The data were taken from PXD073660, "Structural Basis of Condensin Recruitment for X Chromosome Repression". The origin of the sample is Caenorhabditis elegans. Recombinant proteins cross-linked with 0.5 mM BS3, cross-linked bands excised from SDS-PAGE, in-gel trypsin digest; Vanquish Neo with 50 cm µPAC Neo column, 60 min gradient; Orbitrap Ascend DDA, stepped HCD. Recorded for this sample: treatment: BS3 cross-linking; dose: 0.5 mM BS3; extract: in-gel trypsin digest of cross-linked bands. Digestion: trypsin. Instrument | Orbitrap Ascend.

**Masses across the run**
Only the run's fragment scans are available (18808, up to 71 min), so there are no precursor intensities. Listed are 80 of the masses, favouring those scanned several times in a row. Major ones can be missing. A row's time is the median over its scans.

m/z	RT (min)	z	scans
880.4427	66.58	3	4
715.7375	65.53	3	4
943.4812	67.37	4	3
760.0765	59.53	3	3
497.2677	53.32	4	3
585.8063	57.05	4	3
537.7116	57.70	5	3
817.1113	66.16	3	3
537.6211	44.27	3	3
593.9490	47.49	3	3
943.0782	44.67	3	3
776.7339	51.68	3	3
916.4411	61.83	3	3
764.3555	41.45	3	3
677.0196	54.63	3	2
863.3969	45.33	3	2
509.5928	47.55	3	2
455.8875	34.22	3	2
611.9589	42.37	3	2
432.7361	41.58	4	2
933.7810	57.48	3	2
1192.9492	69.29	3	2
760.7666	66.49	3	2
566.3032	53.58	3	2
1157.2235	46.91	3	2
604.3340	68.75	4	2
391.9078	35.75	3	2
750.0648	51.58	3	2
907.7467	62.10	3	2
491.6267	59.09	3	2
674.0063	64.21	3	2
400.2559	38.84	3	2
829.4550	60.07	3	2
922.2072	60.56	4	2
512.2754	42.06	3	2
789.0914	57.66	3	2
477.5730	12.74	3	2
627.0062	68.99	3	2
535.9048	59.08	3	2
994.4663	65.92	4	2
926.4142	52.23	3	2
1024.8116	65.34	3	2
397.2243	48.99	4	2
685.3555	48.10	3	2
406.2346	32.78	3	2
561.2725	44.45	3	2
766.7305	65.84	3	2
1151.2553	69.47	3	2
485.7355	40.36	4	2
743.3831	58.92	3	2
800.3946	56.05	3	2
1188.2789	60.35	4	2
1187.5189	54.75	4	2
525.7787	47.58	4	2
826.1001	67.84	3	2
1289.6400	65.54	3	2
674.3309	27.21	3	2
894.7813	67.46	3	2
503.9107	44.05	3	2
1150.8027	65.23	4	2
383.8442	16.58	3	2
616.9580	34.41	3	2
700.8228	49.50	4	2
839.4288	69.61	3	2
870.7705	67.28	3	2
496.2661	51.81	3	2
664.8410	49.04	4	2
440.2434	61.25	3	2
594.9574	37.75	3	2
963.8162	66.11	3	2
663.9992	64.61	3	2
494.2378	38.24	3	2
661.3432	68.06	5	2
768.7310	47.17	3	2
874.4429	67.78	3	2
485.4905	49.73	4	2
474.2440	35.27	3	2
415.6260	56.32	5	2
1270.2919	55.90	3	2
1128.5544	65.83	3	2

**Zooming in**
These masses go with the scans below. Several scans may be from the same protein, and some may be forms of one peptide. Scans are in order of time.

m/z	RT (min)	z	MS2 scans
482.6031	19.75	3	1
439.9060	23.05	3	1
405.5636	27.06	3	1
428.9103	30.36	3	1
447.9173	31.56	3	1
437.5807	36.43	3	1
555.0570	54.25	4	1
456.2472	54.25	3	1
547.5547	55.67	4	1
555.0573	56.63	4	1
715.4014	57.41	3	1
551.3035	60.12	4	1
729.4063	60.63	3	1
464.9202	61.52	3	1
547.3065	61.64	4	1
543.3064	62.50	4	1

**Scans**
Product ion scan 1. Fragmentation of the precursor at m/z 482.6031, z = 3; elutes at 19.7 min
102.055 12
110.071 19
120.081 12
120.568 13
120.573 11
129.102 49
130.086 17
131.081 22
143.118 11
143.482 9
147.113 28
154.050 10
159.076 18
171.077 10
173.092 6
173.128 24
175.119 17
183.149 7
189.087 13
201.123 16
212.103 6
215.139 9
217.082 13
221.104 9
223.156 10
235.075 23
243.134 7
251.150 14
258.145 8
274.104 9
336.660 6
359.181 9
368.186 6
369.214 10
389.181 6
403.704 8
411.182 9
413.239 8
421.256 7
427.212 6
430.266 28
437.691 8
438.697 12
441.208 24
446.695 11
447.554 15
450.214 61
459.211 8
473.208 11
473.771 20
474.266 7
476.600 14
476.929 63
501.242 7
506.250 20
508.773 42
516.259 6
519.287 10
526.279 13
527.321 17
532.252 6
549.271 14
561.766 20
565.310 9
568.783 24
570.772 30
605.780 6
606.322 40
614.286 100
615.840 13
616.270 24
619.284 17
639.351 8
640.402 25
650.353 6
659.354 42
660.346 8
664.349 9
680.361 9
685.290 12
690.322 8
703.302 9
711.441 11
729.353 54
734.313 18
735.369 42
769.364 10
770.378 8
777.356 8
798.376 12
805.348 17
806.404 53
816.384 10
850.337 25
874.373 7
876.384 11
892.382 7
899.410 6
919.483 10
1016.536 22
Peak annotations:
- y1 +K, 147.113
- y4 +SRE, 519.287
- y5 +S, 606.322
- y6 +E, 735.369
- y6^2, 368.186
- y7 +A, 806.404
- y7^2, 403.704
- y8 +L, 919.483
- y9 +P, 1016.536
- y9^2, 508.773
- y10^2 +L, 565.310
- y11^2 +T, 615.840
- y12^2 +S, 659.354
- b4, 430.266
- b5 +P, 527.321
- b6 +L, 640.402
- b7 +A, 711.441
- b12^2, 650.353
- y1-18, 129.102
- y1-17, 130.086
- y2-18, 258.145
- y6-18^2, 359.181
- b4-17, 413.239
- precursor-18^3, 476.600
- precursor-17^3, 476.929
- Imm-E, 102.055
Putative IDs: {"KSTLPLAESSREK": "99%"}
From: Condensin complex subunit dpy-26 (dpy-26, G5EGE9)

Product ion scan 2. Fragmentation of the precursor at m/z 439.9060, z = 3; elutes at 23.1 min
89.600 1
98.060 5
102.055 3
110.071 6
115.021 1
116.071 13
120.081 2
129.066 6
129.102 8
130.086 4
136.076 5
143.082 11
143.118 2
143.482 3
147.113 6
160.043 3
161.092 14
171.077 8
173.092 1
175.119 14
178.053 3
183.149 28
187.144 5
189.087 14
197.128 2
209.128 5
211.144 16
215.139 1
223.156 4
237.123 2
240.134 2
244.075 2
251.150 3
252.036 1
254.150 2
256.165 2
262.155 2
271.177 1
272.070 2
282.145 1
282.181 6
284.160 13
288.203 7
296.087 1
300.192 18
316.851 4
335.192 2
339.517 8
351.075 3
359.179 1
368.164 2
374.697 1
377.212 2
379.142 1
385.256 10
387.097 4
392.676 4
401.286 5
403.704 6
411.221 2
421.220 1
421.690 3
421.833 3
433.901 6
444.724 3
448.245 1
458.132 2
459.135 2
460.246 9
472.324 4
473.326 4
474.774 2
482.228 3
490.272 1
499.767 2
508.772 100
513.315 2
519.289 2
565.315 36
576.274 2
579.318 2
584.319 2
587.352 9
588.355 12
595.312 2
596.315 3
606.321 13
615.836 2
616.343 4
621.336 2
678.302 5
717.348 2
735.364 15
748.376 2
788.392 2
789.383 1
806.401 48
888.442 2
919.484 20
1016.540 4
Compared with scan 1, this peptide measures about 128.09 Da lighter. Shared peaks include scan 1's y6, y7, y7^2, y8, y9, y9^2, y10^2 and y11^2.
Peak annotations:
- y1 +K, 147.113
- y4 +SRE, 519.289
- y5 +S, 606.321
- y6 +E, 735.364
- y7 +A, 806.401
- y7^2, 403.704
- y8 +L, 919.484
- y8^2, 460.246
- y9 +P, 1016.540
- y9^2, 508.772
- y9^3, 339.517
- y10^2 +L, 565.315
- y10^3, 377.212
- y11^2 +T, 615.836
- b2 +ST, 189.087
- y1-18, 129.102
- y1-17, 130.086
- y6-18, 717.348
- y6-18^2, 359.179
- y7-18, 788.392
- y9-18^2, 499.767
- b2-18, 171.077
- b3-18, 284.160
- a2, 161.092
- precursor-18^3, 433.901
- internal-LP-28, 183.149
- internal-TL-28, 187.144
- internal-TL-18, 197.128
- internal-LP, 211.144
- internal-TL, 215.139
- internal-PLA, 282.181
- internal-PLAE, 411.221
- Imm-E, 102.055
Putative IDs: {"STLPLAESSREK": "99%"}
From: Condensin complex subunit dpy-26 (dpy-26, G5EGE9)

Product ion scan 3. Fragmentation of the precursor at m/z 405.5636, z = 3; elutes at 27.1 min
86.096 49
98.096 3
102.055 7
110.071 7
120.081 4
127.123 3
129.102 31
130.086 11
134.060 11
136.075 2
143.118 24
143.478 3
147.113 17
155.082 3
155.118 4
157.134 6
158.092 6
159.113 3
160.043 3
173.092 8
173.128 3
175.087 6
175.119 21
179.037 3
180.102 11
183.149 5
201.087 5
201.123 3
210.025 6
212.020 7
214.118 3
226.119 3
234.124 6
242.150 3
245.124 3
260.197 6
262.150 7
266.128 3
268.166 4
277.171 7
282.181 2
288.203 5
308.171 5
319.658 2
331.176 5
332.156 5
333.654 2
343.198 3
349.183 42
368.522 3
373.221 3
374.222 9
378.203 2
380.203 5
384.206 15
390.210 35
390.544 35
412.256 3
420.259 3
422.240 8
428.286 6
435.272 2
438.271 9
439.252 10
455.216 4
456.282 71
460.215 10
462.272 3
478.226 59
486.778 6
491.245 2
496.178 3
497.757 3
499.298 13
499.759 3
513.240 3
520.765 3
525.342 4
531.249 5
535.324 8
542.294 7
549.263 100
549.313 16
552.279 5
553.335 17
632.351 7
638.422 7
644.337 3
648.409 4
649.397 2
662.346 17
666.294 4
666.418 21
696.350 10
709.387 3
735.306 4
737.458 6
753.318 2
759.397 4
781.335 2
Peak annotations:
- y1 +R, 175.119
- y2 +S, 262.150
- y3 +S, 349.183
- y4 +E, 478.226
- y5 +A, 549.263
- y6 +L, 662.346
- y7 +P, 759.397
- y7^2, 380.203
- b1 +[Delta:H(2)C(2)]-K, 155.118
- b2 +S, 242.150
- b3 +T, 343.198
- b4 +L, 456.282
- b5 +P, 553.335
- b5^2, 277.171
- b6 +L, 666.418
- b7 +A, 737.458
- y1-17, 158.092
- y2-17, 245.124
- y3-18, 331.176
- y3-17, 332.156
- y4-18, 460.215
- y5-18, 531.249
- y5-18^2, 266.128
- y6-18, 644.337
- b4-18, 438.271
- b4-17, 439.252
- b5-18, 535.324
- b5-18^2, 268.166
- b6-18, 648.409
- b6-17, 649.397
- a1, 127.123
- a4, 428.286
- a5, 525.342
- a6, 638.422
- internal-AE-28, 173.092
- internal-AE, 201.087
- internal-PLA, 282.181
- Imm-L/I, 86.096
- Imm-E, 102.055
Putative IDs: {"[Delta:H(2)C(2)]-KSTLPLAESSR": "65%", "something unlisted": "35%"}
From: Condensin complex subunit dpy-26 (dpy-26, G5EGE9), if the peptide is right

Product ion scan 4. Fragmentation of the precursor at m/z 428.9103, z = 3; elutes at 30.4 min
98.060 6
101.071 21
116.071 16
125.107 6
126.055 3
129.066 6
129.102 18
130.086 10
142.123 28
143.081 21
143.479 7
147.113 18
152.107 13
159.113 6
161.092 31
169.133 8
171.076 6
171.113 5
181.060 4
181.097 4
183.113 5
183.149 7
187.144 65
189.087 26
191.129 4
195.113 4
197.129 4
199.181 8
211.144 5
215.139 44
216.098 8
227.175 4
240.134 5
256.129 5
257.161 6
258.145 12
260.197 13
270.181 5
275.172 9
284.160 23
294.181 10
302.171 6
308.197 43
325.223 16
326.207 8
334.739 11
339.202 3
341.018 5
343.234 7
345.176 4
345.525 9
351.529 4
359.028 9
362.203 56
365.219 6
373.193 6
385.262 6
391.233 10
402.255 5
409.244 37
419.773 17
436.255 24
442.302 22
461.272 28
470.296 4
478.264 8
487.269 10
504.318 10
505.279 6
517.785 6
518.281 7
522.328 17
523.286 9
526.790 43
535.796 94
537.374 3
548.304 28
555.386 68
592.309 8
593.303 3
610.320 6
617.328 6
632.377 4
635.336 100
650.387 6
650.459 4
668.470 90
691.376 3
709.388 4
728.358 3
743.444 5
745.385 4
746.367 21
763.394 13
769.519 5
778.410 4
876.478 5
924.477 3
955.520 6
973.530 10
Peak annotations:
- y1 +K, 147.113
- y2 +Q, 275.172
- y3 +S, 362.203
- y4 +V, 461.272
- y5 +S, 548.304
- y6 +S, 635.336
- y7 +Q, 763.394
- y8 +L, 876.478
- y9 +P, 973.530
- y9^2, 487.269
- y10^2 +P, 535.796
- b2 +LT, 215.139
- b4 +PP, 409.244
- b5 +L, 522.328
- b6 +Q, 650.387
- y1-18, 129.102
- y1-17, 130.086
- y2-18, 257.161
- y2-17, 258.145
- y3-17, 345.176
- y6-18, 617.328
- y7-18, 745.385
- y7-17, 746.367
- y7-18^2, 373.193
- y9-18, 955.520
- y9-18^2, 478.264
- y10-18^2, 526.790
- b2-18, 197.129
- b3-18, 294.181
- b4-18, 391.233
- b5-18, 504.318
- b6-18, 632.377
- a2, 187.144
- internal-PL-28, 183.149
- internal-PP, 195.113
- internal-PL, 211.144
- internal-QS, 216.098
- internal-PPL, 308.197
- internal-PLQ, 339.202
- internal-PPLQ, 436.255
- internal-PPLQS, 523.286
- internal-PPLQSS, 610.320
- Imm-Q, 101.071
Putative IDs: {"LTPPLQSSVSQK": "99%"}
From: Condensin complex subunit dpy-26 (dpy-26, G5EGE9)

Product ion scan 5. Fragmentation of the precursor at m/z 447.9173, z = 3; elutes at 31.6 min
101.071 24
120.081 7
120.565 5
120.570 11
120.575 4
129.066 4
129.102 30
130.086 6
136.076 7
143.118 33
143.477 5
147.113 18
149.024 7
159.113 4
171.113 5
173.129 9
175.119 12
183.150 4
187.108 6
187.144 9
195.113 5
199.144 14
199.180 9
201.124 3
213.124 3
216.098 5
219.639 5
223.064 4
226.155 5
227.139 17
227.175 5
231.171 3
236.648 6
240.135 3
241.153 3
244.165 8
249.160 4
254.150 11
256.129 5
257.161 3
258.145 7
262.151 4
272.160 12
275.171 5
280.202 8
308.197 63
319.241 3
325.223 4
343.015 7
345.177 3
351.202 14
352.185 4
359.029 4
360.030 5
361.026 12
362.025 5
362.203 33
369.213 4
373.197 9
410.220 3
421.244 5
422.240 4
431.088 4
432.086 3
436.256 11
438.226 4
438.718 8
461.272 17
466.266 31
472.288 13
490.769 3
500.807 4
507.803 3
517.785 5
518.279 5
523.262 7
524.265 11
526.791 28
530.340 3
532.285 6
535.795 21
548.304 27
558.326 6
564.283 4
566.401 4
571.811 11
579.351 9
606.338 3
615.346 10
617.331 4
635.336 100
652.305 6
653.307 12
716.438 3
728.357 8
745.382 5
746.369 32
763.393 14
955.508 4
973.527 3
Relative to scan 4, the neutral mass is about 57.02 Da heavier. Recurring here: scan 4's y2, y3, y4, y5, y6, y7, y9 and y10^2. Shifted by that mass: scan 4's b2 to 272.160, b4 to 466.266, b5 to 579.351.
Peak annotations:
- y1 +K, 147.113
- y2 +Q, 275.171
- y3 +S, 362.203
- y4 +V, 461.272
- y5 +S, 548.304
- y6 +S, 635.336
- y7 +Q, 763.393
- y9 +PL, 973.527
- y10^2 +P, 535.795
- b1 +[Carbamidomethyl]-L, 171.113
- b2 +T, 272.160
- b3 +P, 369.213
- b4 +P, 466.266
- b5 +L, 579.351
- y1-18, 129.102
- y1-17, 130.086
- y2-18, 257.161
- y2-17, 258.145
- y3-17, 345.177
- y6-18, 617.331
- y7-18, 745.382
- y7-17, 746.369
- y7-18^2, 373.197
- y10-18^2, 526.791
- b2-18, 254.150
- b3-18, 351.202
- a1, 143.118
- a2, 244.165
- internal-SV-28, 159.113
- internal-SV, 187.108
- internal-PP, 195.113
- internal-QS, 216.098
- internal-PPL, 308.197
- internal-PPLQ, 436.256
- Imm-Q, 101.071
Putative IDs: {"[Carbamidomethyl]-LTPPLQSSVSQK": "90%"}
From: Condensin complex subunit dpy-26 (dpy-26, G5EGE9)

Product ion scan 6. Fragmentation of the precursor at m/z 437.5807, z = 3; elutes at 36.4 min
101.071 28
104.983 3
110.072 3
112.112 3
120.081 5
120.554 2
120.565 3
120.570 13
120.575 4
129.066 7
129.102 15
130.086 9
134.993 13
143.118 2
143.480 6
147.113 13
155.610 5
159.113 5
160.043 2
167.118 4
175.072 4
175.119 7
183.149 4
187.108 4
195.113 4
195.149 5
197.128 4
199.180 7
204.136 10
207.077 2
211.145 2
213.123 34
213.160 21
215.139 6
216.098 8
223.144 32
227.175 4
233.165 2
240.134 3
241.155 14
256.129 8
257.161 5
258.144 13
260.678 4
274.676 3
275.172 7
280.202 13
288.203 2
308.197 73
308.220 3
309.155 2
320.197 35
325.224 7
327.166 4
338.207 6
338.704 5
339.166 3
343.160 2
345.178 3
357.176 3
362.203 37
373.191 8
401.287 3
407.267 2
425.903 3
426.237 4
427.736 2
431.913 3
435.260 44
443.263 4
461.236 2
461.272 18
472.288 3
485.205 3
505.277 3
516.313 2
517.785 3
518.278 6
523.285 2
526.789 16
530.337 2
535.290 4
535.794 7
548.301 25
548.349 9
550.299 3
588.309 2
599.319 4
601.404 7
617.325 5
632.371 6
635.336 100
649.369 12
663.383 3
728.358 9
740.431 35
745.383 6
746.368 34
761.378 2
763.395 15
Compared with scan 4, the neutral mass is about 26.01 Da heavier. Recurring here: that scan's y1, y2, y3, y4, y5, y6, y7 and y10^2. Shifted by that mass: scan 4's b2 to 241.155, b4 to 435.260, b5 to 548.349.
Peak annotations:
- y1 +K, 147.113
- y2 +Q, 275.172
- y3 +S, 362.203
- y4 +V, 461.272
- y5 +S, 548.301
- y6 +S, 635.336
- y7 +Q, 763.395
- y10^2 +PPL, 535.794
- b2 +[Delta:H(2)C(2)]-LT, 241.155
- b3 +P, 338.207
- b4 +P, 435.260
- b5 +L, 548.349
- y1-18, 129.102
- y1-17, 130.086
- y2-18, 257.161
- y2-17, 258.144
- y3-17, 345.178
- y4-18, 443.263
- y6-18, 617.325
- y7-18, 745.383
- y7-17, 746.368
- y7-18^2, 373.191
- y10-18^2, 526.789
- b2-18, 223.144
- b3-18, 320.197
- b5-18, 530.337
- a1, 112.112
- a2, 213.160
- a4, 407.267
- internal-SV-28, 159.113
- internal-PP-28, 167.118
- internal-SS, 175.072
- internal-PL-28, 183.149
- internal-SV, 187.108
- internal-PP, 195.113
- internal-PL, 211.145
- internal-QS, 216.098
- internal-PPL, 308.197
- internal-PLQS, 426.237
- internal-PPLQS, 523.285
- Imm-Q, 101.071
Putative IDs: {"[Delta:H(2)C(2)]-LTPPLQSSVSQK": "85%", "something unlisted": "15%"}
From: Condensin complex subunit dpy-26 (dpy-26, G5EGE9)

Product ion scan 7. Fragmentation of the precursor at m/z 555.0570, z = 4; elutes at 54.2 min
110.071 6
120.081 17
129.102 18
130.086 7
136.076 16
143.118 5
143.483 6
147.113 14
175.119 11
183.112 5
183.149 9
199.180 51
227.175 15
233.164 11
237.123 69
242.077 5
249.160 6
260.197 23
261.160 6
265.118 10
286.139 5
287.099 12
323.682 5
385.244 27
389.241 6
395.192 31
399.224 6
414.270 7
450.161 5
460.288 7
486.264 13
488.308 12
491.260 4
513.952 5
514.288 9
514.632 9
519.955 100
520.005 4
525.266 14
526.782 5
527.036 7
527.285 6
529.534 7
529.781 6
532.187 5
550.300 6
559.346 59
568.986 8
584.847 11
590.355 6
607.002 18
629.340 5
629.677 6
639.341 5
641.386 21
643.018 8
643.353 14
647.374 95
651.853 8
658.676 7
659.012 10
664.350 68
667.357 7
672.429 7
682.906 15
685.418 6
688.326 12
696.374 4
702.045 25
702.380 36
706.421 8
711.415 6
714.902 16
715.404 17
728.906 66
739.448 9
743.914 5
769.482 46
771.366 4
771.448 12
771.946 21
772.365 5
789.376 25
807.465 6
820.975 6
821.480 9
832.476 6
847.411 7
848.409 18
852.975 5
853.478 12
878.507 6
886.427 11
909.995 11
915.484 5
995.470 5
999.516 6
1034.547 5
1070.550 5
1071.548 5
Peak annotations:
- y1 +R, 175.119
- y10^2, 584.847
- y11^2 +L, 641.386
- y12^2 +M[Oxidation], 714.902
- y13^2 +L, 771.448
- y13^3, 514.632
- y14^2 +Y, 852.975
- y14^3, 568.986
- y15^2 +N, 909.995
- y15^3, 607.002
- y16^3 +D[Carbamidomethyl], 664.350
- y17^3 +L, 702.045
- y17^4, 526.782
- b2 +IL, 227.175
- b3 +D[Carbamidomethyl], 399.224
- y12-64^2, 682.906
- y13-64^2, 739.448
- y14-64^2, 820.975
- a2, 199.180
- internal-D[Carbamidomethyl]NY, 450.161
- Imm-Y, 136.076
- y17^4+i, 527.036
- y17^4+2i, 527.285
- y17^3+i, 702.380
- y12^2+i, 715.404
- y13^2+i, 771.946
- y14-64^2+i, 821.480
Putative IDs: {"ILD[Carbamidomethyl]NYLM[Oxidation]LEVKDRPVIGR": "80%", "[Carbamidomethyl]-ILDNYLM[Oxidation]LEVKDRPVIGR": "5%"}
From: Condensin complex subunit dpy-26 (dpy-26, G5EGE9)

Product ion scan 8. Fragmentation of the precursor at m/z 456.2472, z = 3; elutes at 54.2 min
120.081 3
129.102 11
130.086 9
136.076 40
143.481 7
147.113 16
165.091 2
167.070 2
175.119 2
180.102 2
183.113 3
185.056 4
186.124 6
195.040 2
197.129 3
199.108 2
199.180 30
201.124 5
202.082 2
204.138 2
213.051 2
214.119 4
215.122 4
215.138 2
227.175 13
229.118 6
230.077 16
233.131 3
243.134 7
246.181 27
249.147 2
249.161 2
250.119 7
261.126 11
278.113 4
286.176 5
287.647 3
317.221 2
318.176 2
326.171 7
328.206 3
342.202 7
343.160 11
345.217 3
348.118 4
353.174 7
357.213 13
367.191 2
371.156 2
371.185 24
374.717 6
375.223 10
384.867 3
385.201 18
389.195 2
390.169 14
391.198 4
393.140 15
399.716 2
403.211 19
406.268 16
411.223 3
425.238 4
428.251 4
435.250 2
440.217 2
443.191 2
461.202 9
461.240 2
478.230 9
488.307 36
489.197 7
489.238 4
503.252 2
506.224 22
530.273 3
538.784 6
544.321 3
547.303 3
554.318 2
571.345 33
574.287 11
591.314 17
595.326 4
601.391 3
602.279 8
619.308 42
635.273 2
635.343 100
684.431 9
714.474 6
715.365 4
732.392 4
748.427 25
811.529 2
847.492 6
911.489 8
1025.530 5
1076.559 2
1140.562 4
Peak annotations:
- y1 +K, 147.113
- y2 +V, 246.181
- y3 +E, 375.223
- y4 +L, 488.307
- y5 +M[Oxidation], 635.343
- y5^2, 318.176
- y6 +L, 748.427
- y6^2, 374.717
- y7 +Y, 911.489
- y8 +N, 1025.530
- y9 +D, 1140.562
- b2 +IL, 227.175
- b3 +D, 342.202
- b5 +NY, 619.308
- b6 +L, 732.392
- y1-18, 129.102
- y1-17, 130.086
- y3-18, 357.213
- y5-64, 571.345
- y5-64^2, 286.176
- y6-64, 684.431
- y7-64, 847.492
- y9-64, 1076.559
- b5-17, 602.279
- b6-17, 715.365
- a2, 199.180
- a5, 591.314
- internal-LD-28, 201.124
- internal-DN-28, 202.082
- internal-LE-28, 215.138
- internal-LD, 229.118
- internal-DN, 230.077
- internal-LM[Oxidation]-28, 233.131
- internal-LE, 243.134
- internal-NY-28, 250.119
- internal-LM[Oxidation], 261.126
- internal-NY, 278.113
- internal-LDN, 343.160
- internal-M[Oxidation]LE, 390.169
- internal-NYL, 391.198
- internal-DNY, 393.140
- internal-M[Oxidation]LEV, 489.238
- internal-LM[Oxidation]LE, 503.252
- internal-LDNY, 506.224
- Imm-Y, 136.076
Putative IDs: {"ILDNYLM[Oxidation]LEVK": "99%"}
From: Condensin complex subunit dpy-26 (dpy-26, G5EGE9)

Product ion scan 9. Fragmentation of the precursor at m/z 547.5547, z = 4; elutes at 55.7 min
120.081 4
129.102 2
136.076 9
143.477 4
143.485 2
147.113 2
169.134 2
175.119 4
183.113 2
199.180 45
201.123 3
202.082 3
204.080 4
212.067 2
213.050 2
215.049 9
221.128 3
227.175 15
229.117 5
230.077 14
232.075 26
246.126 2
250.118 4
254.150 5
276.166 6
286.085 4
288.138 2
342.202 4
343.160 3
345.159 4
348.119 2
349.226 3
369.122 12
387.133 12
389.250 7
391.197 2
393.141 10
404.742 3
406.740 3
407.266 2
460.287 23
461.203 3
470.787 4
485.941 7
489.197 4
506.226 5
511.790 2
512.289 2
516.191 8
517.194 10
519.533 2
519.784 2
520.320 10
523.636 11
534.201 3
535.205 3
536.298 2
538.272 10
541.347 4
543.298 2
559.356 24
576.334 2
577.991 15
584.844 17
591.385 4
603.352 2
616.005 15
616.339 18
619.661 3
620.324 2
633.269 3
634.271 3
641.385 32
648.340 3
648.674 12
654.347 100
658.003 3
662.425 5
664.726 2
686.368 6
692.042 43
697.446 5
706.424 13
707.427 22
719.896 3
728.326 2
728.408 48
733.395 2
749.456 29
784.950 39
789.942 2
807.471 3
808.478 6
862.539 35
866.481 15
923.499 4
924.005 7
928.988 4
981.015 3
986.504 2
Peak annotations: -
Putative IDs: unidentified

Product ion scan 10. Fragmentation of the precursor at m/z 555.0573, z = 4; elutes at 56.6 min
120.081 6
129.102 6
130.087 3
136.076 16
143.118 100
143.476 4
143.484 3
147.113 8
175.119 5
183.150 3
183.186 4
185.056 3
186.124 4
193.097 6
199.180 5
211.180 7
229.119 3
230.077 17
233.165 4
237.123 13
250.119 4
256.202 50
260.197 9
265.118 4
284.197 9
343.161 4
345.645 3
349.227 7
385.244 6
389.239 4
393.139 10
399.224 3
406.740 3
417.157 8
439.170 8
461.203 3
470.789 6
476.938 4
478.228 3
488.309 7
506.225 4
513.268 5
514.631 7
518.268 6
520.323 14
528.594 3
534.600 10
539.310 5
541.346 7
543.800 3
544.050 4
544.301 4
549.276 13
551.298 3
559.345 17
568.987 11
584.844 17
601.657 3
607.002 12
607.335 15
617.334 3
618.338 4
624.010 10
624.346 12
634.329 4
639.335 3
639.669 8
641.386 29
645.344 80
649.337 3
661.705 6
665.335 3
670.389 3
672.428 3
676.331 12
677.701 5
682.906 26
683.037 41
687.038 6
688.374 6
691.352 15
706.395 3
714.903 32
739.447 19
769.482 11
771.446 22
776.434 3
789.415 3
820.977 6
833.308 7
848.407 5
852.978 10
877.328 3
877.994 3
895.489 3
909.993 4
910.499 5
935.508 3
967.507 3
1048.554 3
Peak annotations:
- y1 +R, 175.119
- y5, 541.346
- y6^2 +R, 349.227
- y7^2 +D, 406.740
- y8^2 +K, 470.789
- y9^2 +V, 520.323
- y10^2 +E, 584.844
- y11^2 +L, 641.386
- y12^2 +M[Oxidation], 714.903
- y12^3, 476.938
- y13^2 +L, 771.446
- y13^3, 514.631
- y14^2 +Y, 852.978
- y14^3, 568.987
- y15^2 +N, 909.993
- y15^3, 607.002
- y16^2 +D, 967.507
- y16^3, 645.344
- y17^3 +L, 683.037
- b2 +[Carbamidomethyl]-IL, 284.197
- b3 +D, 399.224
- b4 +N, 513.268
- b5 +Y, 676.331
- b6 +L, 789.415
- y12-64^2, 682.906
- y12-17^2, 706.395
- y13-64^2, 739.447
- y14-64^2, 820.977
- y15-64^2, 877.994
- y16-64^2, 935.508
- a1, 143.118
- a2, 256.202
- internal-LD, 229.119
- internal-DN, 230.077
- internal-LDN, 343.161
- internal-DNY, 393.139
- internal-LDNY, 506.225
- Imm-Y, 136.076
- y15^3+i, 607.335
- y15^2+i, 910.499
Putative IDs: {"[Carbamidomethyl]-ILDNYLM[Oxidation]LEVKDRPVIGR": "80%", "something unlisted": "20%"}
From: Condensin complex subunit dpy-26 (dpy-26, G5EGE9), if the peptide is right

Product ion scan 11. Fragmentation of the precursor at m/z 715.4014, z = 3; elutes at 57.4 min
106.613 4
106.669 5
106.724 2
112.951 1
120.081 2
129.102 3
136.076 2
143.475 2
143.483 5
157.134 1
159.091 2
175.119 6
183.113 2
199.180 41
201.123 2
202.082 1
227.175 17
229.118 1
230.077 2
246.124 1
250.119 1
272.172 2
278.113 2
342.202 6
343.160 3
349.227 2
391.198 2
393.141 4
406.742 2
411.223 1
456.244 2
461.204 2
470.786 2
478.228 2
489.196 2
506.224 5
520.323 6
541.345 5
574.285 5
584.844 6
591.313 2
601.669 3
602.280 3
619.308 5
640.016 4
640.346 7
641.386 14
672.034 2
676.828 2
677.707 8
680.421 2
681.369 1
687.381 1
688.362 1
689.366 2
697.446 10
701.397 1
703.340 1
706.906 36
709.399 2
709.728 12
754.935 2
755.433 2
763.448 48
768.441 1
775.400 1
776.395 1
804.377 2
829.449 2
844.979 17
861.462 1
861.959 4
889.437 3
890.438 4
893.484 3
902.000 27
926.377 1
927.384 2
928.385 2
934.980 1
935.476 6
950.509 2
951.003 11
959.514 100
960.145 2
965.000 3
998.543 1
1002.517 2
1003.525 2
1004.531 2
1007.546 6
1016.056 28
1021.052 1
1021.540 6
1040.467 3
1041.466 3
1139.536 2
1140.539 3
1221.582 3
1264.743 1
Relative to scan 8, this peptide measures about 777.46 Da heavier. Shared peaks include that scan's b2, b3 and b5. Shifted by that mass, divided by the ion's charge: that scan's y5^2 to 706.906 (y12^2 here), y6^2 to 763.448 (y13^2 here).
Peak annotations:
- y1 +R, 175.119
- y5, 541.345
- y6 +R, 697.446
- y6^2, 349.227
- y7^2 +D, 406.742
- y8^2 +K, 470.786
- y9^2 +V, 520.323
- y10^2 +E, 584.844
- y11^2 +L, 641.386
- y12^2 +M, 706.906
- y13^2 +L, 763.448
- y14^2 +Y, 844.979
- y15^2 +N, 902.000
- y15^3, 601.669
- y16^2 +D, 959.514
- y16^3, 640.016
- y17^2 +L, 1016.056
- y17^3, 677.707
- b2 +IL, 227.175
- b3 +D, 342.202
- b4 +N, 456.244
- b5 +Y, 619.308
- y6-17, 680.421
- y11-17, 1264.743
- y13-17^2, 754.935
- y15-17^2, 893.484
- y16-18^2, 950.509
- y16-17^2, 951.003
- y17-17^2, 1007.546
- b5-17, 602.280
- a2, 199.180
- a5, 591.313
- precursor-18^3, 709.399
- precursor-17^3, 709.728
- internal-LD-28, 201.123
- internal-DN-28, 202.082
- internal-LD, 229.118
- internal-DN, 230.077
- internal-NY-28, 250.119
- internal-NY, 278.113
- internal-LDN, 343.160
- internal-NYL, 391.198
- internal-DNY, 393.141
- internal-LDNY, 506.224
- Imm-Y, 136.076
- y16^3+i, 640.346
- y13-17^2+i, 755.433
Putative IDs: {"ILDNYLMLEVKDRPVIGR": "99%"}
From: Condensin complex subunit dpy-26 (dpy-26, G5EGE9)
Further peaks fit a co-eluting peptide: RSWM[Oxidation]SDFIVLNSSESLPR, charge 3, m/z 714.02; its peaks: y2 272.172, y6 688.362, y8 889.437, b7 926.377, y9 1002.517

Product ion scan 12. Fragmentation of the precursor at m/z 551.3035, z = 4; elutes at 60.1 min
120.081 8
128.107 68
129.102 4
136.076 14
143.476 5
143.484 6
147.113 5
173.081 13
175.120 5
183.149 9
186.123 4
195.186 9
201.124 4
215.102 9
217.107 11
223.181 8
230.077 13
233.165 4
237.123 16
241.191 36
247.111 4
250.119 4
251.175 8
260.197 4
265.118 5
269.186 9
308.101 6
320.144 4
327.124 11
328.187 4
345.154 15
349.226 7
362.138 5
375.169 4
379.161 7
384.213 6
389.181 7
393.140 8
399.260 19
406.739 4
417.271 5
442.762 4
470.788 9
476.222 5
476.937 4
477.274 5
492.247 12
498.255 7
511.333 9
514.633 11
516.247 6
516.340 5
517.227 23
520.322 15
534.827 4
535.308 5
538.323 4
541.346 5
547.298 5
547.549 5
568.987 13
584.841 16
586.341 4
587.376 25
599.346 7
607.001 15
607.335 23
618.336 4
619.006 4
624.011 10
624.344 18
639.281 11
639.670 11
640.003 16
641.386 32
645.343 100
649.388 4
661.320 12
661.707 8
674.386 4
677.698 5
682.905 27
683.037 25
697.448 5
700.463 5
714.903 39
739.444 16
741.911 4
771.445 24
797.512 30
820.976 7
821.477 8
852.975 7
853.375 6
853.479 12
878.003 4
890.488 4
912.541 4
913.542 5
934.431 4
Relative to scan 11, the neutral mass is about 58.00 Da heavier. Recurring here: scan 11's y5, y6, y6^2, y7^2, y8^2, y9^2, y10^2 and y11^2.
Peak annotations:
- y1 +R, 175.120
- y5, 541.346
- y6 +R, 697.448
- y6^2, 349.226
- y7^2 +D, 406.739
- y8^2 +K, 470.788
- y9^2 +V, 520.322
- y10^2 +E, 584.841
- y11^2 +L, 641.386
- y12^2 +M[Oxidation], 714.903
- y12^3, 476.937
- y13^2 +L, 771.445
- y13^3, 514.633
- y14^2 +Y, 852.975
- y14^3, 568.987
- y15^3 +N, 607.001
- y16^3 +D, 645.343
- y17^3 +L, 683.037
- b2 +[Acetyl]-IL, 269.186
- b3 +D, 384.213
- b4 +N, 498.255
- b5 +Y, 661.320
- y12-64^2, 682.905
- y13-64^2, 739.444
- y14-64^2, 820.976
- b2-18, 251.175
- a1, 128.107
- a2, 241.191
- precursor-64^4, 535.308
- internal-DN, 230.077
- internal-DNY, 393.140
- Imm-Y, 136.076
- y12^3+i, 477.274
- y15^3+i, 607.335
- y14-64^2+i, 821.477
- y14^2+i, 853.479
Putative IDs: {"[Acetyl]-ILDNYLM[Oxidation]LEVKDRPVIGR": "80%", "something unlisted": "20%"}
From: Condensin complex subunit dpy-26 (dpy-26, G5EGE9), if the peptide is right

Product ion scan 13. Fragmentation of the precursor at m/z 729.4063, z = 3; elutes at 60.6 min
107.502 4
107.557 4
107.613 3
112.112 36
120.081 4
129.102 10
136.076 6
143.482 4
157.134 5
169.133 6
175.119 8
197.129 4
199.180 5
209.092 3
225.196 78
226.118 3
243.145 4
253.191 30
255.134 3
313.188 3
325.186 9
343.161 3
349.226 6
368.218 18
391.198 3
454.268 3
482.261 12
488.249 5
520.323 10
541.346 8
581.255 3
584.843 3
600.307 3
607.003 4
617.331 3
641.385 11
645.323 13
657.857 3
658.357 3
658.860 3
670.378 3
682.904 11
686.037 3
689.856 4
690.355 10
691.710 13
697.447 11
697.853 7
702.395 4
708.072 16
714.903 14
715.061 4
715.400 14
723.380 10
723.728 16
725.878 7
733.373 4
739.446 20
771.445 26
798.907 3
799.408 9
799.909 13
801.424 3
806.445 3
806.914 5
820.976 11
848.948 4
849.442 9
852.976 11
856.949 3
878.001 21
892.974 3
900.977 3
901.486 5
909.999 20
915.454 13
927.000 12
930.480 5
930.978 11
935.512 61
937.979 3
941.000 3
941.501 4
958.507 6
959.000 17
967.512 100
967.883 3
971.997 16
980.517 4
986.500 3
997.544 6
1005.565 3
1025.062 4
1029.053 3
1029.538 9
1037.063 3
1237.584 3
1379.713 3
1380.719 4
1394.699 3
Relative to scan 11, this peptide measures about 42.01 Da heavier. The peaks in common include that scan's y1, y5, y6, y6^2, y9^2, y10^2 and y11^2.
Peak annotations:
- y1 +R, 175.119
- y5, 541.346
- y6 +R, 697.447
- y6^2, 349.226
- y9^2 +VKD, 520.323
- y10^2 +E, 584.843
- y11^2 +L, 641.385
- y12^2 +M[Oxidation], 714.903
- y13^2 +L, 771.445
- y14^2 +Y, 852.976
- y15^2 +N, 909.999
- y15^3, 607.003
- y16^2 +D, 967.512
- b2 +[Delta:H(2)C(2)]-IL, 253.191
- b3 +D, 368.218
- b4 +N, 482.261
- b5 +Y, 645.323
- y12-64^2, 682.904
- y13-64^2, 739.446
- y14-64^2, 820.976
- y15-64^2, 878.001
- y15-17^2, 901.486
- y16-64^2, 935.512
- y16-18^2, 958.507
- y16-17^2, 959.000
- b17-18^2, 997.544
- a1, 112.112
- a2, 225.196
- a4, 454.268
- a5, 617.331
- precursor-64^3, 708.072
- precursor-17^3, 723.728
- internal-PV-28, 169.133
- internal-PV, 197.129
- internal-LDN, 343.161
- internal-NYL, 391.198
- Imm-Y, 136.076
- y12^2+i, 715.400
Putative IDs: {"[Delta:H(2)C(2)]-ILDNYLM[Oxidation]LEVKDRPVIGR": "85%", "something unlisted": "15%"}
From: Condensin complex subunit dpy-26 (dpy-26, G5EGE9)

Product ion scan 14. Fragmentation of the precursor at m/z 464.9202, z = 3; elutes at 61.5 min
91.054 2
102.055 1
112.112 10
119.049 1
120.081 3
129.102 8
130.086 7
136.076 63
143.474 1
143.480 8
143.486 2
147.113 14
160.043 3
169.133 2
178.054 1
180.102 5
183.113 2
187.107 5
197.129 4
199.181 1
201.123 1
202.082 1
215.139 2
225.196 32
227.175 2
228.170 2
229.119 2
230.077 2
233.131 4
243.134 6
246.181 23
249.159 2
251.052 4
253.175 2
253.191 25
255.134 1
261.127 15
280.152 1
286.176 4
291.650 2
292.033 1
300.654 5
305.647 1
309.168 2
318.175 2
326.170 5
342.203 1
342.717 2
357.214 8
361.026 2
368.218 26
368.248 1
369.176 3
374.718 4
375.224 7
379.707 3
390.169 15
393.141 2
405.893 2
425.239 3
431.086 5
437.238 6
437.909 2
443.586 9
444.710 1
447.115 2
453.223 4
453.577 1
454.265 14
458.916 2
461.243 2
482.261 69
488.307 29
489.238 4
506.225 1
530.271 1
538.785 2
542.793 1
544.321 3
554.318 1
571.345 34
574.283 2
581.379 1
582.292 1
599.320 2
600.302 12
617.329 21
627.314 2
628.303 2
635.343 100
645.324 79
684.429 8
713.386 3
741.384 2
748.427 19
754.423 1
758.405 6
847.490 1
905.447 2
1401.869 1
Against scan 8, this peptide measures about 26.02 Da heavier. Shared peaks include scan 8's y1, y2, y3, y4, y5, y5^2, y6 and y6^2. Shifted by that mass: scan 8's b2 to 253.191, b3 to 368.218, b5 to 645.324, b6 to 758.405.
Peak annotations:
- y1 +K, 147.113
- y2 +V, 246.181
- y3 +E, 375.224
- y4 +L, 488.307
- y5 +M[Oxidation], 635.343
- y5^2, 318.175
- y6 +L, 748.427
- y6^2, 374.718
- b2 +[Delta:H(2)C(2)]-IL, 253.191
- b3 +D, 368.218
- b4 +N, 482.261
- b5 +Y, 645.324
- b6 +L, 758.405
- b7 +M[Oxidation], 905.447
- y1-18, 129.102
- y1-17, 130.086
- y2-18, 228.170
- y3-18, 357.214
- y5-64, 571.345
- y5-18, 617.329
- y5-64^2, 286.176
- y5-18^2, 309.168
- y6-64, 684.429
- y6-64^2, 342.717
- y7-64, 847.490
- b5-17, 628.303
- b6-17, 741.384
- a1, 112.112
- a2, 225.196
- a4, 454.265
- precursor-64^3, 443.586
- precursor-18^3, 458.916
- internal-LD-28, 201.123
- internal-DN-28, 202.082
- internal-LE-28, 215.139
- internal-LD, 229.119
- internal-DN, 230.077
- internal-LM[Oxidation]-28, 233.131
- internal-LE, 243.134
- internal-LM[Oxidation], 261.127
- internal-LEV, 342.203
- internal-M[Oxidation]LE, 390.169
- internal-DNY, 393.141
- internal-M[Oxidation]LEV, 489.238
- internal-LDNY, 506.225
- Imm-E, 102.055
- Imm-Y, 136.076
Putative IDs: {"[Delta:H(2)C(2)]-ILDNYLM[Oxidation]LEVK": "90%"}
From: Condensin complex subunit dpy-26 (dpy-26, G5EGE9)

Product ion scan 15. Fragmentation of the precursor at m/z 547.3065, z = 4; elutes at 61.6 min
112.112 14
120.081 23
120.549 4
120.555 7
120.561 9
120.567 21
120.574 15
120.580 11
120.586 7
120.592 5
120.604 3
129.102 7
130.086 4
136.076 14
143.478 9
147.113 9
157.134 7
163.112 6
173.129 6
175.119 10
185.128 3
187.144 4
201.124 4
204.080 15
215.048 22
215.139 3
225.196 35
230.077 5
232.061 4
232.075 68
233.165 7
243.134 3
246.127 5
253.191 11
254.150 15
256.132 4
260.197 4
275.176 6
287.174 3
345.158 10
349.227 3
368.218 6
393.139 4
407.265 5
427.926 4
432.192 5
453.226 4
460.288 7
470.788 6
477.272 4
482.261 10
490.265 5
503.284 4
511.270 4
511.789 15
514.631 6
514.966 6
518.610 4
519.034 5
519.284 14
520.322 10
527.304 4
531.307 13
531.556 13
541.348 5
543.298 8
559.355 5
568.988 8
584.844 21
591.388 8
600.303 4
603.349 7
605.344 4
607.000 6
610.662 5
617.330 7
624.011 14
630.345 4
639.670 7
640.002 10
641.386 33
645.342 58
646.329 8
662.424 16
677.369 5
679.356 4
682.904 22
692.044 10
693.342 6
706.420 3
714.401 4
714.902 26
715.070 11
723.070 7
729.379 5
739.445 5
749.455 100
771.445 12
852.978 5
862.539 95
The same neutral mass as scan 13, at another charge. Shared peaks include that scan's y6^2, y9^2, y10^2, y11^2, y12^2, y13^2, y14^2 and y15^3.
Peak annotations:
- y1 +R, 175.119
- y5, 541.348
- y6^2 +R, 349.227
- y8^2 +KD, 470.788
- y9^2 +V, 520.322
- y10^2 +E, 584.844
- y11^2 +L, 641.386
- y11^3, 427.926
- y12^2 +M[Oxidation], 714.902
- y13^2 +L, 771.445
- y13^3, 514.631
- y14^2 +Y, 852.978
- y14^3, 568.988
- y15^3 +N, 607.000
- y16^3 +D, 645.342
- b2 +[Delta:H(2)C(2)]-IL, 253.191
- b3 +D, 368.218
- b4 +N, 482.261
- y12-64^2, 682.904
- y13-64^2, 739.445
- b11-17^2, 679.356
- a1, 112.112
- a2, 225.196
- precursor-64^4, 531.307
- internal-DNY, 393.139
- Imm-Y, 136.076
- y13^3+i, 514.966
- precursor-64^4+i, 531.556
Putative IDs: {"[Delta:H(2)C(2)]-ILDNYLM[Oxidation]LEVKDRPVIGR": "80%", "something unlisted": "20%"}
From: Condensin complex subunit dpy-26 (dpy-26, G5EGE9), if the peptide is right

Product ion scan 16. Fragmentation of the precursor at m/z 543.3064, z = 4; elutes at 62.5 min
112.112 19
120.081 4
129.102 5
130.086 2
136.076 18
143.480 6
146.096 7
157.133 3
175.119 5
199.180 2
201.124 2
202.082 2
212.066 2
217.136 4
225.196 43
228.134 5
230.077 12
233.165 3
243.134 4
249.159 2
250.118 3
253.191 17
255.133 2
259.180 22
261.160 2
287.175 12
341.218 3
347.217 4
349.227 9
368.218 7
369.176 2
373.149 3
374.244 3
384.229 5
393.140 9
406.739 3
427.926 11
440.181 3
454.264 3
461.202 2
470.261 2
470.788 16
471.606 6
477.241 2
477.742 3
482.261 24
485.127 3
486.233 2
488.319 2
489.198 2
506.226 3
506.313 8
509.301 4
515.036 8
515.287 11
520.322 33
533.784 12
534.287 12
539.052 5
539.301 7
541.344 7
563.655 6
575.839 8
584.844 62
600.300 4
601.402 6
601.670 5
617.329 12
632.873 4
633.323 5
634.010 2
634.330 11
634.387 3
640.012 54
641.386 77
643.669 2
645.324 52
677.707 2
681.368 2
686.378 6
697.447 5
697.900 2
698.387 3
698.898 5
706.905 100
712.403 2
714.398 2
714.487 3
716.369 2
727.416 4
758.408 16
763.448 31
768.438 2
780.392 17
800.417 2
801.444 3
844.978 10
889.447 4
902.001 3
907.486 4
Compared with scan 13, the neutral mass is about 16.00 Da lighter. Shared peaks include scan 13's b5, y1, y5, y6, y6^2, y9^2, y10^2 and y11^2. Moved by the same mass, divided by the ion's charge: that scan's y12^2 to 706.905, y13^2 to 763.448, y14^2 to 844.978, y15^2 to 902.001, y15^3 to 601.670.
Peak annotations:
- y1 +R, 175.119
- y5, 541.344
- y6 +R, 697.447
- y6^2, 349.227
- y7^2 +D, 406.739
- y8^2 +K, 470.788
- y9^2 +V, 520.322
- y9^3, 347.217
- y10^2 +E, 584.844
- y11^2 +L, 641.386
- y11^3, 427.926
- y12^2 +M, 706.905
- y12^3, 471.606
- y13^2 +L, 763.448
- y13^3, 509.301
- y14^2 +Y, 844.978
- y14^3, 563.655
- y15^2 +N, 902.001
- y15^3, 601.670
- y16^3 +D, 640.012
- y17^3 +L, 677.707
- b2 +[Delta:H(2)C(2)]-IL, 253.191
- b3 +D, 368.218
- b4 +N, 482.261
- b5 +Y, 645.324
- b6 +L, 758.408
- b7 +M, 889.447
- y10-18^2, 575.839
- y11-17^2, 632.873
- y12-18^2, 697.900
- y12-17^2, 698.387
- a1, 112.112
- a2, 225.196
- a4, 454.264
- a5, 617.329
- precursor-17^4, 539.052
- internal-DN-28, 202.082
- internal-DN, 230.077
- internal-LE, 243.134
- internal-DNY, 393.140
- internal-LDNY, 506.226
- Imm-Y, 136.076
- precursor-17^4+i, 539.301
Putative IDs: {"[Delta:H(2)C(2)]-ILDNYLMLEVKDRPVIGR": "85%", "something unlisted": "15%"}
From: Condensin complex subunit dpy-26 (dpy-26, G5EGE9)

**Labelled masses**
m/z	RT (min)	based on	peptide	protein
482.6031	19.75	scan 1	KSTLPLAESSREK	dpy-26
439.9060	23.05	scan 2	STLPLAESSREK	dpy-26
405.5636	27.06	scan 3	[Delta:H(2)C(2)]-KSTLPLAESSR (uncertain)	dpy-26, if the peptide is right
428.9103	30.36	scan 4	LTPPLQSSVSQK	dpy-26
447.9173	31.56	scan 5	[Carbamidomethyl]-LTPPLQSSVSQK	dpy-26
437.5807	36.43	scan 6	[Delta:H(2)C(2)]-LTPPLQSSVSQK	dpy-26
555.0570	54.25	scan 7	ILD[Carbamidomethyl]NYLM[Oxidation]LEVKDRPVIGR (site uncertain)	dpy-26
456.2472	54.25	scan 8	ILDNYLM[Oxidation]LEVK	dpy-26
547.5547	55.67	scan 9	not assigned	-
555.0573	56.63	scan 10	[Carbamidomethyl]-ILDNYLM[Oxidation]LEVKDRPVIGR (uncertain)	dpy-26, if the peptide is right
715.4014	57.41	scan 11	ILDNYLMLEVKDRPVIGR	dpy-26
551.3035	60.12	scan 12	[Acetyl]-ILDNYLM[Oxidation]LEVKDRPVIGR (uncertain)	dpy-26, if the peptide is right
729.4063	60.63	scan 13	[Delta:H(2)C(2)]-ILDNYLM[Oxidation]LEVKDRPVIGR	dpy-26
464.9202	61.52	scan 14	[Delta:H(2)C(2)]-ILDNYLM[Oxidation]LEVK	dpy-26
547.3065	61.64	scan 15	[Delta:H(2)C(2)]-ILDNYLM[Oxidation]LEVKDRPVIGR (uncertain)	dpy-26, if the peptide is right
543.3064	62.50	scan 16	[Delta:H(2)C(2)]-ILDNYLMLEVKDRPVIGR	dpy-26

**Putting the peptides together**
- Scans 1, 2, 4, 5, 6, 7, 8, 11, 13, 14 and 16: 5 peptides of Condensin complex subunit dpy-26 (dpy-26, G5EGE9). These scans cover residues 341-358, 368-380 and 432-443 of its 1263 residues. Scans 3, 10, 12 and 15 may belong here too.